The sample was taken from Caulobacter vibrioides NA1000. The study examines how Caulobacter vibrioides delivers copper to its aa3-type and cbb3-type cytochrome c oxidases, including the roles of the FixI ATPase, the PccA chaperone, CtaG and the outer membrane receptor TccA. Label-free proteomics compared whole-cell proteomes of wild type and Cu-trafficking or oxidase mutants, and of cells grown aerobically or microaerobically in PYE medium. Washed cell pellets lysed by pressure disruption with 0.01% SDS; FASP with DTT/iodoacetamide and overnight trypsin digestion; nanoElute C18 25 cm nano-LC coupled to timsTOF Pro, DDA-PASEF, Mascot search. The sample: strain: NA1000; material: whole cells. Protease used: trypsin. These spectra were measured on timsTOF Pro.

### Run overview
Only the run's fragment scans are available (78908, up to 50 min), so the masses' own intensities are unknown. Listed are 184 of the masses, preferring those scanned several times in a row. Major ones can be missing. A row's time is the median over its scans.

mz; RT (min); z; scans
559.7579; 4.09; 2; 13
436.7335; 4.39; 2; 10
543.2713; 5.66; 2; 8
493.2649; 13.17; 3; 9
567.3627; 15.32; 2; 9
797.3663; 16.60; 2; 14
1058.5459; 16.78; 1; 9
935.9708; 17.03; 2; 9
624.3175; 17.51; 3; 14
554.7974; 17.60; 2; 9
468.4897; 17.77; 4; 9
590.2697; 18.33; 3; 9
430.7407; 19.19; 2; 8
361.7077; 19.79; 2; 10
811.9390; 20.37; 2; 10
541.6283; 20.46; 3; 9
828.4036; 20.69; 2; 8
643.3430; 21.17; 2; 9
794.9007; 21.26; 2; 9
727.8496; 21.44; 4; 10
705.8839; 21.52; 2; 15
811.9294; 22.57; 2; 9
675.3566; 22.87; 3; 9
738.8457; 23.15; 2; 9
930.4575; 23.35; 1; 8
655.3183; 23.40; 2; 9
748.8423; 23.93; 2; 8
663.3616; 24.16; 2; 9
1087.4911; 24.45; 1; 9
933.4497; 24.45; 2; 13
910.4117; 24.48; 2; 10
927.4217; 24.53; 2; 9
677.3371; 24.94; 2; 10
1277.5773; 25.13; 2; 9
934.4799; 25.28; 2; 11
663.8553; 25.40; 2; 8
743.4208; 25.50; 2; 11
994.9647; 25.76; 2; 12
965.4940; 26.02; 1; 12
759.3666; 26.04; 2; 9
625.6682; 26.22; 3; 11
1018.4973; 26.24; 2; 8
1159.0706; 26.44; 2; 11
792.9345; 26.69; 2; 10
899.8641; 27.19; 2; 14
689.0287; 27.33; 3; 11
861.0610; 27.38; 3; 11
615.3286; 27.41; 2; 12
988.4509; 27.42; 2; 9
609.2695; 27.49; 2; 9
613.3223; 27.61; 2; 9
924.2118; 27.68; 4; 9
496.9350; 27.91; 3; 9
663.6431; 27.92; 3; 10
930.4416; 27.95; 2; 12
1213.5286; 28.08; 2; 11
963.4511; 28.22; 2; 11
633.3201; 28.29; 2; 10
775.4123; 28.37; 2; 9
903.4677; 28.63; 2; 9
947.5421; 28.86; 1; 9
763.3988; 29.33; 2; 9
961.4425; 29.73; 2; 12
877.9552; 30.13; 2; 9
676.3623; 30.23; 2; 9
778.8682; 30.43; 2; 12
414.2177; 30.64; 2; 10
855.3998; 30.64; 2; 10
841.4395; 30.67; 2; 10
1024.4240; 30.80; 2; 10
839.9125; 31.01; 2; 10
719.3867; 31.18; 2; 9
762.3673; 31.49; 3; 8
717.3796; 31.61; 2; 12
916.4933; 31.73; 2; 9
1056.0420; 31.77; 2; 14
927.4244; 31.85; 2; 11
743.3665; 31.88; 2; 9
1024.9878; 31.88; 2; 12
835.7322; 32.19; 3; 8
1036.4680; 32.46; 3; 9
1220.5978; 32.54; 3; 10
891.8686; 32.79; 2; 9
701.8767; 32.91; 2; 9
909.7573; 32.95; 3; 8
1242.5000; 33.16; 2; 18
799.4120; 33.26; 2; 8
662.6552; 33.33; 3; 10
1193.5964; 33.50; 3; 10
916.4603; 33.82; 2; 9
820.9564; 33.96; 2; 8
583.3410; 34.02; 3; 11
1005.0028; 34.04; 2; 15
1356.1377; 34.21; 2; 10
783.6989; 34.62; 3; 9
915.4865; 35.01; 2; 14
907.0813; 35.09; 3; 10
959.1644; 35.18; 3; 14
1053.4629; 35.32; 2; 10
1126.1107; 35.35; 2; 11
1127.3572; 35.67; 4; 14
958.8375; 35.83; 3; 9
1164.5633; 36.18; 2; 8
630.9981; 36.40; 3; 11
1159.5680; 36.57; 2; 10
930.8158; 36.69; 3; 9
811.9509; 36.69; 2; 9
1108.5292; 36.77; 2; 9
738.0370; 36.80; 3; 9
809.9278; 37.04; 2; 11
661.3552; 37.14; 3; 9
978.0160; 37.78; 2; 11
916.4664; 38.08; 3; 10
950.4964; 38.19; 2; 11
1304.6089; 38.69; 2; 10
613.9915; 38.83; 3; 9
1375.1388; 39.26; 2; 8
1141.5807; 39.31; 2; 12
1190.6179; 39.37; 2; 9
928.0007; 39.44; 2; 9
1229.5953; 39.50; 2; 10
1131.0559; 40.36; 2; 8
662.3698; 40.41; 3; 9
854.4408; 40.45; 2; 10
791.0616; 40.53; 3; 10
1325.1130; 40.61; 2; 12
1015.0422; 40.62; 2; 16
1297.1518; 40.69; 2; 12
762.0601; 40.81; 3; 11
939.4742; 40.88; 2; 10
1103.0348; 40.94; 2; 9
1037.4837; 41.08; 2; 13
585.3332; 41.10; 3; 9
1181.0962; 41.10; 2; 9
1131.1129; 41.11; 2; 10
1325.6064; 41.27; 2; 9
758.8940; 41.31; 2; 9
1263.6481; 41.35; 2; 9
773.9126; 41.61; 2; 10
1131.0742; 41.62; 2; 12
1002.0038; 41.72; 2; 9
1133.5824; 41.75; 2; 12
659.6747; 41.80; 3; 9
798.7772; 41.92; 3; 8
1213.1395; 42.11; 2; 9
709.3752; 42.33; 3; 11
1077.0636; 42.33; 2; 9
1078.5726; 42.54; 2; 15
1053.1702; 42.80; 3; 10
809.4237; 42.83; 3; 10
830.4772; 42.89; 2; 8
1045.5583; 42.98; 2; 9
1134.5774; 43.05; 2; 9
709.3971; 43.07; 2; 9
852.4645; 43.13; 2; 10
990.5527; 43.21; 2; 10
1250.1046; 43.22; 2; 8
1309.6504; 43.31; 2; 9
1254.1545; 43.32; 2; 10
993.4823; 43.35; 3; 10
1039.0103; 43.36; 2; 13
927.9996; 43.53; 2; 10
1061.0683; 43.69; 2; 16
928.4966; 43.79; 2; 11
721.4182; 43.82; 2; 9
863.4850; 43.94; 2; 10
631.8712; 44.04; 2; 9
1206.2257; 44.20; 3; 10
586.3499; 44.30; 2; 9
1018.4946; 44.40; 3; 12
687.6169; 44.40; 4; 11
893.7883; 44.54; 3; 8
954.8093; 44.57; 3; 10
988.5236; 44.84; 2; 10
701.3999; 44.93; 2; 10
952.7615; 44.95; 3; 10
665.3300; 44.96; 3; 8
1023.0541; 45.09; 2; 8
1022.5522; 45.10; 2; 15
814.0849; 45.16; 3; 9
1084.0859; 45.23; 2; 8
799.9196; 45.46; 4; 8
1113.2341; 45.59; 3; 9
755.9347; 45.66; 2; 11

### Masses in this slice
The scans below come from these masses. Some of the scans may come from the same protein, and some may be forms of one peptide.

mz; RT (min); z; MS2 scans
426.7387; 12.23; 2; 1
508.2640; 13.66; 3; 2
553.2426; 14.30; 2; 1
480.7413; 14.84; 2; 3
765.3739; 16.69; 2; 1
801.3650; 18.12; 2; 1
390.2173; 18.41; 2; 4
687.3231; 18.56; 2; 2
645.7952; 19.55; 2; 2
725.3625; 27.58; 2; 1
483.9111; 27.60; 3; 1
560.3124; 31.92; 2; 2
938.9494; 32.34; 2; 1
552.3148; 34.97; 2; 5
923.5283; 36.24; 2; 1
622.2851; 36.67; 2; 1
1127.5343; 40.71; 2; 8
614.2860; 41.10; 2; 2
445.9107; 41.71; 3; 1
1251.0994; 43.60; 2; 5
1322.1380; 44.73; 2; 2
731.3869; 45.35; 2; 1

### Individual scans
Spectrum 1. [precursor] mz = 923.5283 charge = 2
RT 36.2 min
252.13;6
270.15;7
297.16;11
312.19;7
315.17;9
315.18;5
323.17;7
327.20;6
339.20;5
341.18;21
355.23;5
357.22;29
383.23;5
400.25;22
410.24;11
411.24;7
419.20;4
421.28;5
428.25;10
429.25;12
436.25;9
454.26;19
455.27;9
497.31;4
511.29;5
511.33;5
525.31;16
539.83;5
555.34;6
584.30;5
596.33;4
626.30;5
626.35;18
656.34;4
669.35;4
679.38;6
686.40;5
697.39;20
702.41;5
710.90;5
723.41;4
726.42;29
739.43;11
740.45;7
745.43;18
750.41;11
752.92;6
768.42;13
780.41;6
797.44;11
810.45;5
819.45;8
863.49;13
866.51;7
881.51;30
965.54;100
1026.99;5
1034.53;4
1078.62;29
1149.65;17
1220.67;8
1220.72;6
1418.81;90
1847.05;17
Best candidate: TAIAAPTAALPAAPTPAGGVK - 90%
Assignments: 726.42 y8, 797.44 y9 +A, 965.54 y11 +PA, 1078.62 y12 +L, 539.83 y12++, 1149.65 y13 +A, 1220.72 y14 +A, 1418.81 y16 +PT, 745.43 y17++ +A, 357.22 b4, 428.25 b5 +A, 525.31 b6 +P, 626.35 b7 +T, 697.39 b8 +A, 768.42 b9 +A, 881.51 b10 +L, 511.29 y6-NH3, 780.41 y9-NH3, 339.20 b4-H2O, 410.24 b5-H2O, 679.38 b8-H2O, 750.41 b9-H2O, 863.49 b10-H2O, 400.25 a5, 252.13 int(APT-H2O), 270.15 int(APT), 327.20 int(AIAA)

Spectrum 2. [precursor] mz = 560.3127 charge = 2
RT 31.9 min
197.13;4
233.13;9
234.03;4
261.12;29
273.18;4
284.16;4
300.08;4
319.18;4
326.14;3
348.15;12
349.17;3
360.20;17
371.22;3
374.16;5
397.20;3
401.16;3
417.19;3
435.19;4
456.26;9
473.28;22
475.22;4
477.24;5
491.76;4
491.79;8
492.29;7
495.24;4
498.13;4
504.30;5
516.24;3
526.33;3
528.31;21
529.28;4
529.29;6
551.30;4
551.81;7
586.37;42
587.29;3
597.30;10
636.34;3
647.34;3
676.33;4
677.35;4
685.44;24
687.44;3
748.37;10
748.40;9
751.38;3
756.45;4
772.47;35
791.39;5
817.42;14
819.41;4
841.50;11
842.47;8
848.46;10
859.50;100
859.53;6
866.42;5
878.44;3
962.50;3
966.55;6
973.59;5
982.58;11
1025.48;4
Best candidate: M(+15.99)LSSVLIANR - 99%
Assignments: 360.20 y3 +ANR, 473.28 y4 +I, 586.37 y5 +L, 685.44 y6 +V, 772.47 y7 +S, 859.50 y8 +S, 261.12 b2 +M(+15.99)L, 348.15 b3 +S, 435.19 b4 +S, 647.34 b6 +VL, 456.26 y4-NH3, 841.50 y8-H2O, 842.47 y8-NH3, 197.13 b2-CH4SO, 417.19 b4-H2O, 516.24 b5-H2O, 233.13 a2, 528.31 precursor-CH4SO++, 551.30 precursor-H2O++

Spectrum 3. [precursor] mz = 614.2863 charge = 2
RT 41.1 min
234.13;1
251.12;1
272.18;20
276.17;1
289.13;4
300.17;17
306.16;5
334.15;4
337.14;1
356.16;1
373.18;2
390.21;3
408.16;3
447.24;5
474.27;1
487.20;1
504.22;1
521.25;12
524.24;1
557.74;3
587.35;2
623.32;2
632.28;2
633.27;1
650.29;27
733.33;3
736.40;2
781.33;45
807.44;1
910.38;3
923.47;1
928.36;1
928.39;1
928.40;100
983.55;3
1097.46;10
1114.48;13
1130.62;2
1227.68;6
Best candidate: IWFMEMNTR - 99%
Assignments: 276.17 y2 +TR, 390.21 y3 +N, 521.25 y4 +M, 650.29 y5 +E, 781.33 y6 +M, 928.40 y7 +F, 1114.48 y8 +W, 557.74 y8++, 300.17 b2 +IW, 447.24 b3 +F, 373.18 y3-NH3, 504.22 y4-NH3, 632.28 y5-H2O, 633.27 y5-NH3, 1097.46 y8-NH3, 272.18 a2, 306.16 int(WF-CO), 334.15 int(WF), 408.16 int(FME)

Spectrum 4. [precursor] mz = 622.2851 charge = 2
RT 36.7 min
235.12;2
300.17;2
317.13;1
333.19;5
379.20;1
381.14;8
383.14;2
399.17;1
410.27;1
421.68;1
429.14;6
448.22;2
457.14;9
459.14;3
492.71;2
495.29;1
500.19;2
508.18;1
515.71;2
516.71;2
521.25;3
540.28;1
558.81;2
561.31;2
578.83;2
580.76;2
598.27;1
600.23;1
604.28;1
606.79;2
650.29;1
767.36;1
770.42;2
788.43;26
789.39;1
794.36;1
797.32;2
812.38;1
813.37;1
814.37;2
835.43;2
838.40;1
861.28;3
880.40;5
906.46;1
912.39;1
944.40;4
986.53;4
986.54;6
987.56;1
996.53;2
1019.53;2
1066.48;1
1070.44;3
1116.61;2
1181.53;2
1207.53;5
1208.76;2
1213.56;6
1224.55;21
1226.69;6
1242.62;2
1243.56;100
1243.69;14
Relative to scan 3, the neutral mass is about 16.00 Da heavier. The peaks in common include scan 3's b2, y4 and y5. Moved by the same mass: scan 3's y6 to 797.32, y7 to 944.40.
Best candidate: IWFM(+15.99)EMNTR - 90%
Assignments: 521.25 y4, 650.29 y5 +E, 797.32 y6 +M(+15.99), 399.17 y6++, 944.40 y7 +F, 300.17 b2 +IW, 317.13 y5-NH3++, 880.40 y7-CH4SO, 1066.48 y8-CH4SO, 1243.56 precursor

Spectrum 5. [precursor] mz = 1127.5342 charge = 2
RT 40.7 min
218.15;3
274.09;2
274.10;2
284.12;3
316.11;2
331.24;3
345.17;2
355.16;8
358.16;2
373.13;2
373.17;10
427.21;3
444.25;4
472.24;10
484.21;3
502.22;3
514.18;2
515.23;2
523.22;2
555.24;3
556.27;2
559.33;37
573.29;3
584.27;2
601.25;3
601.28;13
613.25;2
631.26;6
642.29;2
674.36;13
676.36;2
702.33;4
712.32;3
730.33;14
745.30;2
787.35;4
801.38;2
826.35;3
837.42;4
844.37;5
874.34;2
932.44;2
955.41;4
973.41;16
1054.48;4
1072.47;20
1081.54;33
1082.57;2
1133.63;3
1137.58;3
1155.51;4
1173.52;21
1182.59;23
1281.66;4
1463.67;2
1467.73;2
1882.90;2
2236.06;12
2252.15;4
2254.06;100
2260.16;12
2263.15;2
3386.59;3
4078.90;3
Best candidate: VDSAVEEGGEVTPFYDPMIAK - 99%
Assignments: 218.15 y2 +AK, 331.24 y3 +I, 559.33 y5 +PM, 674.36 y6 +D, 837.42 y7 +Y, 1081.54 y9 +PF, 1182.59 y10 +T, 1281.66 y11 +V, 1467.73 y13 +GE, 373.17 b4, 472.24 b5 +V, 601.28 b6 +E, 730.33 b7 +E, 787.35 b8 +G, 844.37 b9 +G, 973.41 b10 +E, 1072.47 b11 +V, 1173.52 b12 +T, 932.44 y17-H2O++, 284.12 b3-H2O, 355.16 b4-H2O, 712.32 b7-H2O, 826.35 b9-H2O, 955.41 b10-H2O, 1054.48 b11-H2O, 1155.51 b12-H2O, 345.17 a4, 444.25 a5, 573.29 a6, 702.33 a7, 2254.06 precursor, 316.11 int(EEG), 358.16 int(VEE), 373.13 int(EEGG), 523.22 int(PFYD)

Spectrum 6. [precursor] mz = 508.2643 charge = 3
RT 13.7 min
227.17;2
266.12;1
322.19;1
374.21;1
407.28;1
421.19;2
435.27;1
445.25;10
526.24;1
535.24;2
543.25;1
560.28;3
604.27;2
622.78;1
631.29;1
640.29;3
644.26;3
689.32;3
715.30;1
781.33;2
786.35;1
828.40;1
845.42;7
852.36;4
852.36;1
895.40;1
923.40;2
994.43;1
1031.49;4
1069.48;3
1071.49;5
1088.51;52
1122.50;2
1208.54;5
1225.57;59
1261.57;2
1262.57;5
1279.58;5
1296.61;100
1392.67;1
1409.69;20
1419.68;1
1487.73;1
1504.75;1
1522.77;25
Best candidate: LIAHGADREDAAQR - 99%
Assignments: 374.21 y3 +AQR, 445.25 y4 +A, 560.28 y5 +D, 689.32 y6 +E, 845.42 y7 +R, 1031.49 y9 +AD, 1088.51 y10 +G, 1225.57 y11 +H, 1296.61 y12 +A, 1409.69 y13 +I, 227.17 b2 +LI, 435.27 b4 +AH, 543.25 y5-NH3, 828.40 y7-NH3, 1071.49 y10-NH3, 1208.54 y11-NH3, 604.27 y11-H2O++, 1279.58 y12-NH3, 640.29 y12-NH3++, 1392.67 y13-NH3, 407.28 a4, 1522.77 precursor, 266.12 int(AHG), 322.19 int(IAH)

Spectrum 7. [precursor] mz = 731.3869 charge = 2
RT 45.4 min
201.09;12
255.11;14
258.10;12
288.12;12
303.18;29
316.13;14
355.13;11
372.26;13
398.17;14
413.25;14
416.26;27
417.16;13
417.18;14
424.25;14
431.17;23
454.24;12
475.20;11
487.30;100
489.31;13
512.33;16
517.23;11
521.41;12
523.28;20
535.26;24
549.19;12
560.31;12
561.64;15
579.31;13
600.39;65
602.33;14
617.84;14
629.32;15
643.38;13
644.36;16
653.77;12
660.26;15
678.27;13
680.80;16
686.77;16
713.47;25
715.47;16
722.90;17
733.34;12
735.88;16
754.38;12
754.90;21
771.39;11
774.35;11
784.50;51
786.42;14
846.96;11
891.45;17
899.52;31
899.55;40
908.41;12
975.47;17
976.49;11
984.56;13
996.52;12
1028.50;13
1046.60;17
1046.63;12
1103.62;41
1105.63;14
Best candidate: ASAEGFDALLAIAGR - 99%
Assignments: 303.18 y3 +AGR, 416.26 y4 +I, 487.30 y5 +A, 600.39 y6 +L, 713.47 y7 +L, 784.50 y8 +A, 899.52 y9 +D, 1046.60 y10 +F, 1103.62 y11 +G, 678.27 b7, 975.47 b10 +ALL, 398.17 b5-H2O, 660.26 b7-H2O, 1028.50 b11-H2O, 288.12 int(SAE)

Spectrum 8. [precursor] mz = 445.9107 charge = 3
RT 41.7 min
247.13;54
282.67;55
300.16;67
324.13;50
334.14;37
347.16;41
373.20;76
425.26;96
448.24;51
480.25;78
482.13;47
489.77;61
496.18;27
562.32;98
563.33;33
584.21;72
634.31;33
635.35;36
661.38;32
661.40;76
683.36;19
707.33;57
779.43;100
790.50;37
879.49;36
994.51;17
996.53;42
Best candidate: DLIDAFVHHLR - 99%
Assignments: 425.26 y3 +HLR, 562.32 y4 +H, 661.40 y5 +V, 879.49 y7 +AF, 994.51 y8 +D, 300.16 int(IDA), 334.14 int(DAF)

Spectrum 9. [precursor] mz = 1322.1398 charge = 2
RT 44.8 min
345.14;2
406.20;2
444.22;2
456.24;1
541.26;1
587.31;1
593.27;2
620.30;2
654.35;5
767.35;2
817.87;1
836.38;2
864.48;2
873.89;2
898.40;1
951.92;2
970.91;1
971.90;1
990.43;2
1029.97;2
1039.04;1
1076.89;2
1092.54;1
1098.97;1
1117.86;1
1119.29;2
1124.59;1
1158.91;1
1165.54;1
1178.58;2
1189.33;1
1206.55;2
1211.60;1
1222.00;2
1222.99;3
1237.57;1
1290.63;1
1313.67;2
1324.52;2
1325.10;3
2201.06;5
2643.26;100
Best candidate: VASGEPLPLEQDEITLDGWAM(+15.99)EAR - 90%
Assignments: 593.27 y5, 836.38 y7 +GW, 1165.54 y10 +TLD, 541.26 b6, 654.35 b7 +L, 864.48 b9 +PL, 2643.26 precursor

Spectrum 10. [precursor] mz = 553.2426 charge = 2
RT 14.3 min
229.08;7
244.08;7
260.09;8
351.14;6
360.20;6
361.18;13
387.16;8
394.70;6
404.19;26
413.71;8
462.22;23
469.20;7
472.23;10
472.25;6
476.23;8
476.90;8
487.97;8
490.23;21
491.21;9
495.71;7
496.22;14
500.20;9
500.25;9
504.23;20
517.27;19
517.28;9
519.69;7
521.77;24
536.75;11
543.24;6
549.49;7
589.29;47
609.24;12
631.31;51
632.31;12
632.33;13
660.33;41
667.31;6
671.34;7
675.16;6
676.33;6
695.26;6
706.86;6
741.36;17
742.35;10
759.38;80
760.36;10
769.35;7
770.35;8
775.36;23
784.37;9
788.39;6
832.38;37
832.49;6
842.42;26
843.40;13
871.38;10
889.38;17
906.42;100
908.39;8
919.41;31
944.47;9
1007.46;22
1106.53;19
Best candidate: ADSGDAVEDAR - 99%
Assignments: 361.18 y3 +DAR, 490.23 y4 +E, 589.29 y5 +V, 660.33 y6 +A, 775.36 y7 +D, 832.38 y8 +G, 919.41 y9 +S, 260.09 int(DSG)
Apparently also in the isolation window: VTM(+15.99)QNLNDR [z=2] - 404.19 y3, 517.27 y4, 631.31 y5, 759.38 y6, 906.42 y7, 1007.46 y8

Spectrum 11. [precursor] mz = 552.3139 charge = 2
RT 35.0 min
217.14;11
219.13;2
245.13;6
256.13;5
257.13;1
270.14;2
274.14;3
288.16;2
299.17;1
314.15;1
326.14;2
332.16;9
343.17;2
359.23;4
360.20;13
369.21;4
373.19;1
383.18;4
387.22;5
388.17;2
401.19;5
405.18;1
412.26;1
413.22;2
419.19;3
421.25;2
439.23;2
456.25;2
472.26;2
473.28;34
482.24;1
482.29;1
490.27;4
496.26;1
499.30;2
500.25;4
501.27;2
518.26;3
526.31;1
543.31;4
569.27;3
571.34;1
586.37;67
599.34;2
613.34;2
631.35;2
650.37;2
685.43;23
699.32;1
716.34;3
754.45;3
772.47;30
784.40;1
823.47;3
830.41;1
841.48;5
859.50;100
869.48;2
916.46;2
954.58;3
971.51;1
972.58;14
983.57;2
Relative to scan 2, this peptide measures about 16.00 Da lighter. Shared peaks include that scan's y3, y4, y5, y6, y7 and y8. Moved by the same mass: that scan's b2 to 245.13, b3 to 332.16, b4 to 419.19, b6 to 631.35.
Best candidate: MLSSVLIANR - 99%
Assignments: 360.20 y3 +ANR, 473.28 y4 +I, 586.37 y5 +L, 685.43 y6 +V, 772.47 y7 +S, 859.50 y8 +S, 972.58 y9 +L, 245.13 b2 +ML, 332.16 b3 +S, 419.19 b4 +S, 518.26 b5 +V, 631.35 b6 +L, 343.17 y3-NH3, 456.25 y4-NH3, 754.45 y7-H2O, 421.25 y8-H2O++, 954.58 y9-H2O, 314.15 b3-H2O, 401.19 b4-H2O, 500.25 b5-H2O, 613.34 b6-H2O, 217.14 a2, 490.27 a5, 543.31 precursor-H2O++, 256.13 int(SSV-H2O), 274.14 int(SSV), 387.22 int(LSSV), 412.26 int(LIAN)

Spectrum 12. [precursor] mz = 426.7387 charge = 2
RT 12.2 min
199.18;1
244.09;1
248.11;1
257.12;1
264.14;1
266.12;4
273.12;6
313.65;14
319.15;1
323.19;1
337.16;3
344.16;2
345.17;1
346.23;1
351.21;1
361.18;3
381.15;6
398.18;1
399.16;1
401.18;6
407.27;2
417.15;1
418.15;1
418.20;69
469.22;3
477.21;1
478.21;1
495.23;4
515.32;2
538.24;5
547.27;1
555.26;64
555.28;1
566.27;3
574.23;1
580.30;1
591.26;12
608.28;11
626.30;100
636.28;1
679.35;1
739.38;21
Relative to scan 6, this peptide measures about 670.31 Da lighter. Shifted by that mass: that scan's y9 to 361.18 (y3 here), y10 to 418.20 (y4 here), y11 to 555.26 (y5 here), y12 to 626.30 (y6 here), y13 to 739.38 (y7 here).
Best candidate: LIAHGADR - 99%
Assignments: 361.18 y3 +ADR, 418.20 y4 +G, 555.26 y5 +H, 626.30 y6 +A, 313.65 y6++, 739.38 y7 +I, 273.12 y2-NH3, 344.16 y3-NH3, 401.18 y4-NH3, 538.24 y5-NH3, 244.09 int(GAD), 266.12 int(AHG), 337.16 int(AHGA)

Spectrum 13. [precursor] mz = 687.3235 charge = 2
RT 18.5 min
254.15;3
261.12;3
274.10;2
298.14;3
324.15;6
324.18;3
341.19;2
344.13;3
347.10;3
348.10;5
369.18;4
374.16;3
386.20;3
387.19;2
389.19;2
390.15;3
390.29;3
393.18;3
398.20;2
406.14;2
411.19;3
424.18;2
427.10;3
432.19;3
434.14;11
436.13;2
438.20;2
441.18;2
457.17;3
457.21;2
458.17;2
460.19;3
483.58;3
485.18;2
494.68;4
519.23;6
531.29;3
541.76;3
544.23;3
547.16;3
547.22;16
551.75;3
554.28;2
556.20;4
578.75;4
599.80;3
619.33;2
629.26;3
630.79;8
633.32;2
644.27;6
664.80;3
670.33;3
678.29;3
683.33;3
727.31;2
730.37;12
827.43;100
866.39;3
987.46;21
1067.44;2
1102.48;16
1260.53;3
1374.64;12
Best candidate: LSADC(+57.02)PPDQTAAK - 99%
Assignments: 633.32 y6, 730.37 y7 +P, 827.43 y8 +P, 987.46 y9 +C(+57.02), 1102.48 y10 +D, 551.75 y10++, 1260.53 y12 +SA, 387.19 b4, 547.22 b5 +C(+57.02), 644.27 b6 +P, 578.75 y11-NH3++, 254.15 b3-H2O, 369.18 b4-H2O, 1067.44 b10-H2O, 274.10 int(SAD), 438.20 int(PPDQ)

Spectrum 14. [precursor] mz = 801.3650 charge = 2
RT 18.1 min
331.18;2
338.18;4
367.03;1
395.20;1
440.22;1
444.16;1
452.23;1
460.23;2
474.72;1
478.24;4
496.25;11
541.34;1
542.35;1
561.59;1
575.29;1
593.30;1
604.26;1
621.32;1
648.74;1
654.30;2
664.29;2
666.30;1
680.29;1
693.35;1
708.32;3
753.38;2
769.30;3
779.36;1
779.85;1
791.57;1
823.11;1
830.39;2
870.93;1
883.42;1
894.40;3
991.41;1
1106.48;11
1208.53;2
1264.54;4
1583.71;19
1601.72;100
Best candidate: ADRIWFM(+15.99)EM(+15.99)NTR - 60%
Assignments: 666.30 y5, 708.32 y10++, 1601.72 precursor

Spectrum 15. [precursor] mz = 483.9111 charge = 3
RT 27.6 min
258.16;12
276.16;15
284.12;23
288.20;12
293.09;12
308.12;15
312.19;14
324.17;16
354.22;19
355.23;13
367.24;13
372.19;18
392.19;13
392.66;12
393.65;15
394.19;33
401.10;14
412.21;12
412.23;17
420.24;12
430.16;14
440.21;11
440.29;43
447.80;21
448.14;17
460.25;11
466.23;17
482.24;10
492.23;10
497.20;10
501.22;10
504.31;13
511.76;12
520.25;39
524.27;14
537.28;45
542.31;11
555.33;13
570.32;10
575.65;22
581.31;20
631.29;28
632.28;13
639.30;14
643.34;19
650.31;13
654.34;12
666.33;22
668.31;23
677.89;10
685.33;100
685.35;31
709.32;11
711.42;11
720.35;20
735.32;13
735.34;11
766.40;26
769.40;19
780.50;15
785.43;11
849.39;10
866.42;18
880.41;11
Best candidate: C(+57.02)LKPADVEQFSR - 90%
Assignments: 537.28 y4, 666.33 y5 +E, 880.41 y7 +DV, 570.32 b5, 685.33 b6 +D, 392.19 y3-NH3, 520.25 y4-NH3, 482.24 b4-NH3, 668.31 b6-NH3, 766.40 b7-H2O, 542.31 a5

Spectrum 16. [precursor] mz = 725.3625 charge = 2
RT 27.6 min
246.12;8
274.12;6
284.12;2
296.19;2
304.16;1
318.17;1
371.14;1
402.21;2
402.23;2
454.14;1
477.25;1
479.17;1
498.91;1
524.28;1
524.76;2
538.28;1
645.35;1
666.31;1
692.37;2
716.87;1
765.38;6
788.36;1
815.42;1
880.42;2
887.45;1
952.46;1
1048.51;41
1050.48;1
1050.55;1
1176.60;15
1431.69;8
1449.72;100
Best candidate: C(+57.02)LKPADVEQFSR - 99%
Assignments: 666.31 y5, 765.38 y6 +V, 880.42 y7 +D, 1048.51 y9 +PA, 524.76 y9++, 1176.60 y10 +K, 645.35 y11++ +L, 274.12 b2 +C(+57.02)L, 402.21 b3 +K, 246.12 a2, 1449.72 precursor, 284.12 int(PAD)

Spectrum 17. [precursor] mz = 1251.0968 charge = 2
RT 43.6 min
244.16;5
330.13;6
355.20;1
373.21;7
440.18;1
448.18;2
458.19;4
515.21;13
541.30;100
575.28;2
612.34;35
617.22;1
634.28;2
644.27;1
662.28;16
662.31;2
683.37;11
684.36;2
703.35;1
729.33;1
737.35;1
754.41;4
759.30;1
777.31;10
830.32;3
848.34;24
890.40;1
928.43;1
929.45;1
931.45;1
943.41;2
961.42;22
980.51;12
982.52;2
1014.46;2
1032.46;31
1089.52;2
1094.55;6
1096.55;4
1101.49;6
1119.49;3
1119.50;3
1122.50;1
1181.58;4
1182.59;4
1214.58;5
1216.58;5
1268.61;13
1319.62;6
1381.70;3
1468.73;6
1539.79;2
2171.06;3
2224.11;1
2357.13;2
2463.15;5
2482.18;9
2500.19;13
Best candidate: unassigned

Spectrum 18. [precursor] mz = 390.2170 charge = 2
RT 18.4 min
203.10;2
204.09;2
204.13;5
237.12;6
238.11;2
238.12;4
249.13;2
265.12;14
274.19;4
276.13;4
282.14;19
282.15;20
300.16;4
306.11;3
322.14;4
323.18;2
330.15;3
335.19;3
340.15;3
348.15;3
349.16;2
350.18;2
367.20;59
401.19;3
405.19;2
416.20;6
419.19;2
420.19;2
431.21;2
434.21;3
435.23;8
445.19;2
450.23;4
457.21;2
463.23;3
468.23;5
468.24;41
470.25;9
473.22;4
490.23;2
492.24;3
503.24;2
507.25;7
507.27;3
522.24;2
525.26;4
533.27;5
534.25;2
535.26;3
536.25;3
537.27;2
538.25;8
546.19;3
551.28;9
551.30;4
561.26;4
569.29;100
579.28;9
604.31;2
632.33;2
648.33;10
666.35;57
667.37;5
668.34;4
Best candidate: LPTTYGK - 99%
Assignments: 204.13 y2 +GK, 367.20 y3 +Y, 468.24 y4 +T, 569.29 y5 +T, 666.35 y6 +P, 350.18 y3-NH3, 450.23 y4-H2O, 551.28 y5-H2O, 648.33 y6-H2O, 265.12 int(TY), 282.15 int(PTT-H2O), 300.16 int(PTT), 322.14 int(TYG)

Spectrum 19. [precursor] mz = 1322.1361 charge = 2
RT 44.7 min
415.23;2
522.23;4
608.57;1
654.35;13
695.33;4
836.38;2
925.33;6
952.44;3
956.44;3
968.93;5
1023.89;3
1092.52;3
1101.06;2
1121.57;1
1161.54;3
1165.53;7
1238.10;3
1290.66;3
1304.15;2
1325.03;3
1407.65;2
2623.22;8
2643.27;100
Same precursor as scan 9 and at about the same time. Shared peaks include that scan's b7, y7 and y10.
Best candidate: VASGEPLPLEQDEITLDGWAM(+15.99)EAR - 90%
Assignments: 522.23 y4, 836.38 y7 +GWA, 1165.53 y10 +TLD, 1407.65 y12 +EI, 654.35 b7, 1121.57 b11, 695.33 y12-H2O++, 2643.27 precursor

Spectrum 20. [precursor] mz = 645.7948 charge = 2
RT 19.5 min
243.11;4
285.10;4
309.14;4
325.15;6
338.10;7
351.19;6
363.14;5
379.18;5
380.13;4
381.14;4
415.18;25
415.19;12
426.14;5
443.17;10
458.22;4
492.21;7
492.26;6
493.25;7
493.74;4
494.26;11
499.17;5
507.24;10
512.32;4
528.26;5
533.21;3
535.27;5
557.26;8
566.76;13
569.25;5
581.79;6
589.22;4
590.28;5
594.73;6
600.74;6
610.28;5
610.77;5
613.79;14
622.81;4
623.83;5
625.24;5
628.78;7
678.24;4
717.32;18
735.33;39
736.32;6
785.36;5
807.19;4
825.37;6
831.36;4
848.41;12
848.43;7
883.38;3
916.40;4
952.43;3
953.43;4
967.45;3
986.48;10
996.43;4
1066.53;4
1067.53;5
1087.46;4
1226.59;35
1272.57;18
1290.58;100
Best candidate: ASM(+15.99)HLPMSTDGK - 99%
Assignments: 507.24 y5, 735.33 y7 +PM, 848.41 y8 +L, 493.25 y9++ +H, 566.76 y10++ +M(+15.99), 610.28 y11++ +S, 443.17 b4, 1087.46 b10, 717.32 y7-H2O, 967.45 y9-H2O, 379.18 b4-CH4SO, 492.26 b5-CH4SO, 415.18 a4, 613.79 precursor-CH4SO++, 1290.58 precursor

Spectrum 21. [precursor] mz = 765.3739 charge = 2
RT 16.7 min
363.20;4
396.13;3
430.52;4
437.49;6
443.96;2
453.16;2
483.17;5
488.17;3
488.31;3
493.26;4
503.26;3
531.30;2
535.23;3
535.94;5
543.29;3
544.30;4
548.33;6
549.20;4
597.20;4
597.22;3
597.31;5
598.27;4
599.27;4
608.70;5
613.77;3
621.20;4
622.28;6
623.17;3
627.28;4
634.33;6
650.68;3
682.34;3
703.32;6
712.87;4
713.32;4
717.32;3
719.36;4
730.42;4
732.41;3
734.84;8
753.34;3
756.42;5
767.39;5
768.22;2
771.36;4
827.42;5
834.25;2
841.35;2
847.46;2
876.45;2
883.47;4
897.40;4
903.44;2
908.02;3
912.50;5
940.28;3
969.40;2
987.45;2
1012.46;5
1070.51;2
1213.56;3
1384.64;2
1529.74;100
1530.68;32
Compared with scan 13, this peptide measures about 156.10 Da heavier. Recurring here: scan 13's y8 and y9. Moved by the same mass: that scan's b4 to 543.29 (b5 here), b5 to 703.32 (b6 here).
Best candidate: RLSADC(+57.02)PPDQTAAK - 60%
Assignments: 827.42 y8, 987.45 y9 +C(+57.02), 543.29 b5, 703.32 b6 +C(+57.02), 1012.46 b9 +PPD, 622.28 y12-NH3++, 1529.74 precursor

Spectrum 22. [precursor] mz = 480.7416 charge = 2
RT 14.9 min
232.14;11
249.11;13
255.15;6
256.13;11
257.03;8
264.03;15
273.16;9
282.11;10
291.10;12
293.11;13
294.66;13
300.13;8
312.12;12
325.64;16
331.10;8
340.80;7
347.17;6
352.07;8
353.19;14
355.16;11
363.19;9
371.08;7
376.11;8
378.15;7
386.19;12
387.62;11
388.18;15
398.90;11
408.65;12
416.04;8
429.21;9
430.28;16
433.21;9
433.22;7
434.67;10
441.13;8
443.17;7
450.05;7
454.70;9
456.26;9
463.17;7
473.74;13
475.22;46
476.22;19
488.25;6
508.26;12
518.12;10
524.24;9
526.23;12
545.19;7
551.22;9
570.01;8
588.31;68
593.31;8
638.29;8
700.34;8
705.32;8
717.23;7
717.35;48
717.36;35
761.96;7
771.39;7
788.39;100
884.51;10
Best candidate: no confident match

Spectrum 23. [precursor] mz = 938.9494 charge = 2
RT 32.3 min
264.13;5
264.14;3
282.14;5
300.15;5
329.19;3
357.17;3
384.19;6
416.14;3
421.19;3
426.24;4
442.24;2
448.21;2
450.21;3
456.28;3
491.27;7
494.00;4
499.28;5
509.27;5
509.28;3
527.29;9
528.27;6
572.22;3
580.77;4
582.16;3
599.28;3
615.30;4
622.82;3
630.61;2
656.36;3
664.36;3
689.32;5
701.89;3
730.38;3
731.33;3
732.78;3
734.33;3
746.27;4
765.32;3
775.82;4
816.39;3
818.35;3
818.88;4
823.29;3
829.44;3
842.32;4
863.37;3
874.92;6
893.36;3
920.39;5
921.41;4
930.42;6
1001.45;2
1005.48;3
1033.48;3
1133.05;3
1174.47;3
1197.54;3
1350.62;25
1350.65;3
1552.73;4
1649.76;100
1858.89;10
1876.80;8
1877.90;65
Best candidate: AGVPTTPGYLGEDQ(+0.98)SVER - 40%
Assignments: 734.33 y6, 863.37 y7 +E, 920.39 y8 +G, 1033.48 y9 +L, 1350.62 y12 +PGY, 1552.73 y14 +TT, 1649.76 y15 +P, 874.92 y16++ +V, 527.29 b6, 816.39 y15-H2O++, 509.27 b6-H2O, 499.28 a6, 930.42 precursor-NH3++

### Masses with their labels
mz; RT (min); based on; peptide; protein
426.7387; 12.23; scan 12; LIAHGADR; Methylcrotonyl-CoA carboxylase biotin-containing subunit (A0A0H3C9X8)
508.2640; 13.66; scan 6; LIAHGADREDAAQR; Methylcrotonyl-CoA carboxylase biotin-containing subunit (A0A0H3C9X8)
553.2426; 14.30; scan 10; ADSGDAVEDAR; Flagellar hook length determination protein (A0A0H3C606)
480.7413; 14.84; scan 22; unassigned; -
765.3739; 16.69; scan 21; RLSADC(+57.02)PPDQTAAK (uncertain); DUF3617 domain-containing protein (A0A0H3C5D3), if the peptide is right
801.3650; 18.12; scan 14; ADRIWFM(+15.99)EM(+15.99)NTR (uncertain); Methylcrotonyl-CoA carboxylase biotin-containing subunit (A0A0H3C9X8), if the peptide is right
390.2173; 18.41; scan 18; LPTTYGK; Methylcrotonyl-CoA carboxylase biotin-containing subunit (A0A0H3C9X8)
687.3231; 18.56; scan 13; LSADC(+57.02)PPDQTAAK; DUF3617 domain-containing protein (A0A0H3C5D3)
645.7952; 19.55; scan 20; ASM(+15.99)HLPMSTDGK; Methylcrotonyl-CoA carboxylase biotin-containing subunit (A0A0H3C9X8)
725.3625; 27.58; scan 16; C(+57.02)LKPADVEQFSR; DUF3617 domain-containing protein (A0A0H3C5D3)
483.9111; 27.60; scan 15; C(+57.02)LKPADVEQFSR; DUF3617 domain-containing protein (A0A0H3C5D3)
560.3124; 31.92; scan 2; M(+15.99)LSSVLIANR; Methylcrotonyl-CoA carboxylase biotin-containing subunit (A0A0H3C9X8)
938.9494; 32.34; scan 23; AGVPTTPGYLGEDQ(+0.98)SVER (only a guess); Methylcrotonyl-CoA carboxylase biotin-containing subunit (A0A0H3C9X8), if the peptide is right
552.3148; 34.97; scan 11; MLSSVLIANR; Methylcrotonyl-CoA carboxylase biotin-containing subunit (A0A0H3C9X8)
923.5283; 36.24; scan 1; TAIAAPTAALPAAPTPAGGVK; Flagellar hook length determination protein (A0A0H3C606)
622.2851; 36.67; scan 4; IWFM(+15.99)EMNTR; Methylcrotonyl-CoA carboxylase biotin-containing subunit (A0A0H3C9X8)
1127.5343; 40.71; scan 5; VDSAVEEGGEVTPFYDPMIAK; Methylcrotonyl-CoA carboxylase biotin-containing subunit (A0A0H3C9X8)
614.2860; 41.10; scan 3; IWFMEMNTR; Methylcrotonyl-CoA carboxylase biotin-containing subunit (A0A0H3C9X8)
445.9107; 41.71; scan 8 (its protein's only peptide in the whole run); DLIDAFVHHLR; xynB2 (rests on one peptide)
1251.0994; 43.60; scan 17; unassigned; -
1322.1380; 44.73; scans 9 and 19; VASGEPLPLEQDEITLDGWAM(+15.99)EAR; Methylcrotonyl-CoA carboxylase biotin-containing subunit (A0A0H3C9X8)
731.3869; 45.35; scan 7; ASAEGFDALLAIAGR; Flagellar hook length determination protein (A0A0H3C606)

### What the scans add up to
- Scans 1, 7 and 10: 3 peptides of Flagellar hook length determination protein (CCNA_00944, A0A0H3C606). These scans cover residues 2-37 and 86-96 of its 400 residues.
- Scans 2, 3, 4, 5, 6, 9, 11, 12, 18, 19 and 20: 8 peptides of Methylcrotonyl-CoA carboxylase biotin-containing subunit (CCNA_02250, A0A0H3C9X8). These scans cover residues 1-10, 289-297, 320-343, 372-406, 500-511 and 545-551 of its 654 residues. Scans 14 and 23 may belong here too.
- Scans 13, 15 and 16: 2 peptides of DUF3617 domain-containing protein (CCNA_00698, A0A0H3C5D3). These scans cover residues 71-82 and 153-165 of its 165 residues. Scan 21 may belong here too.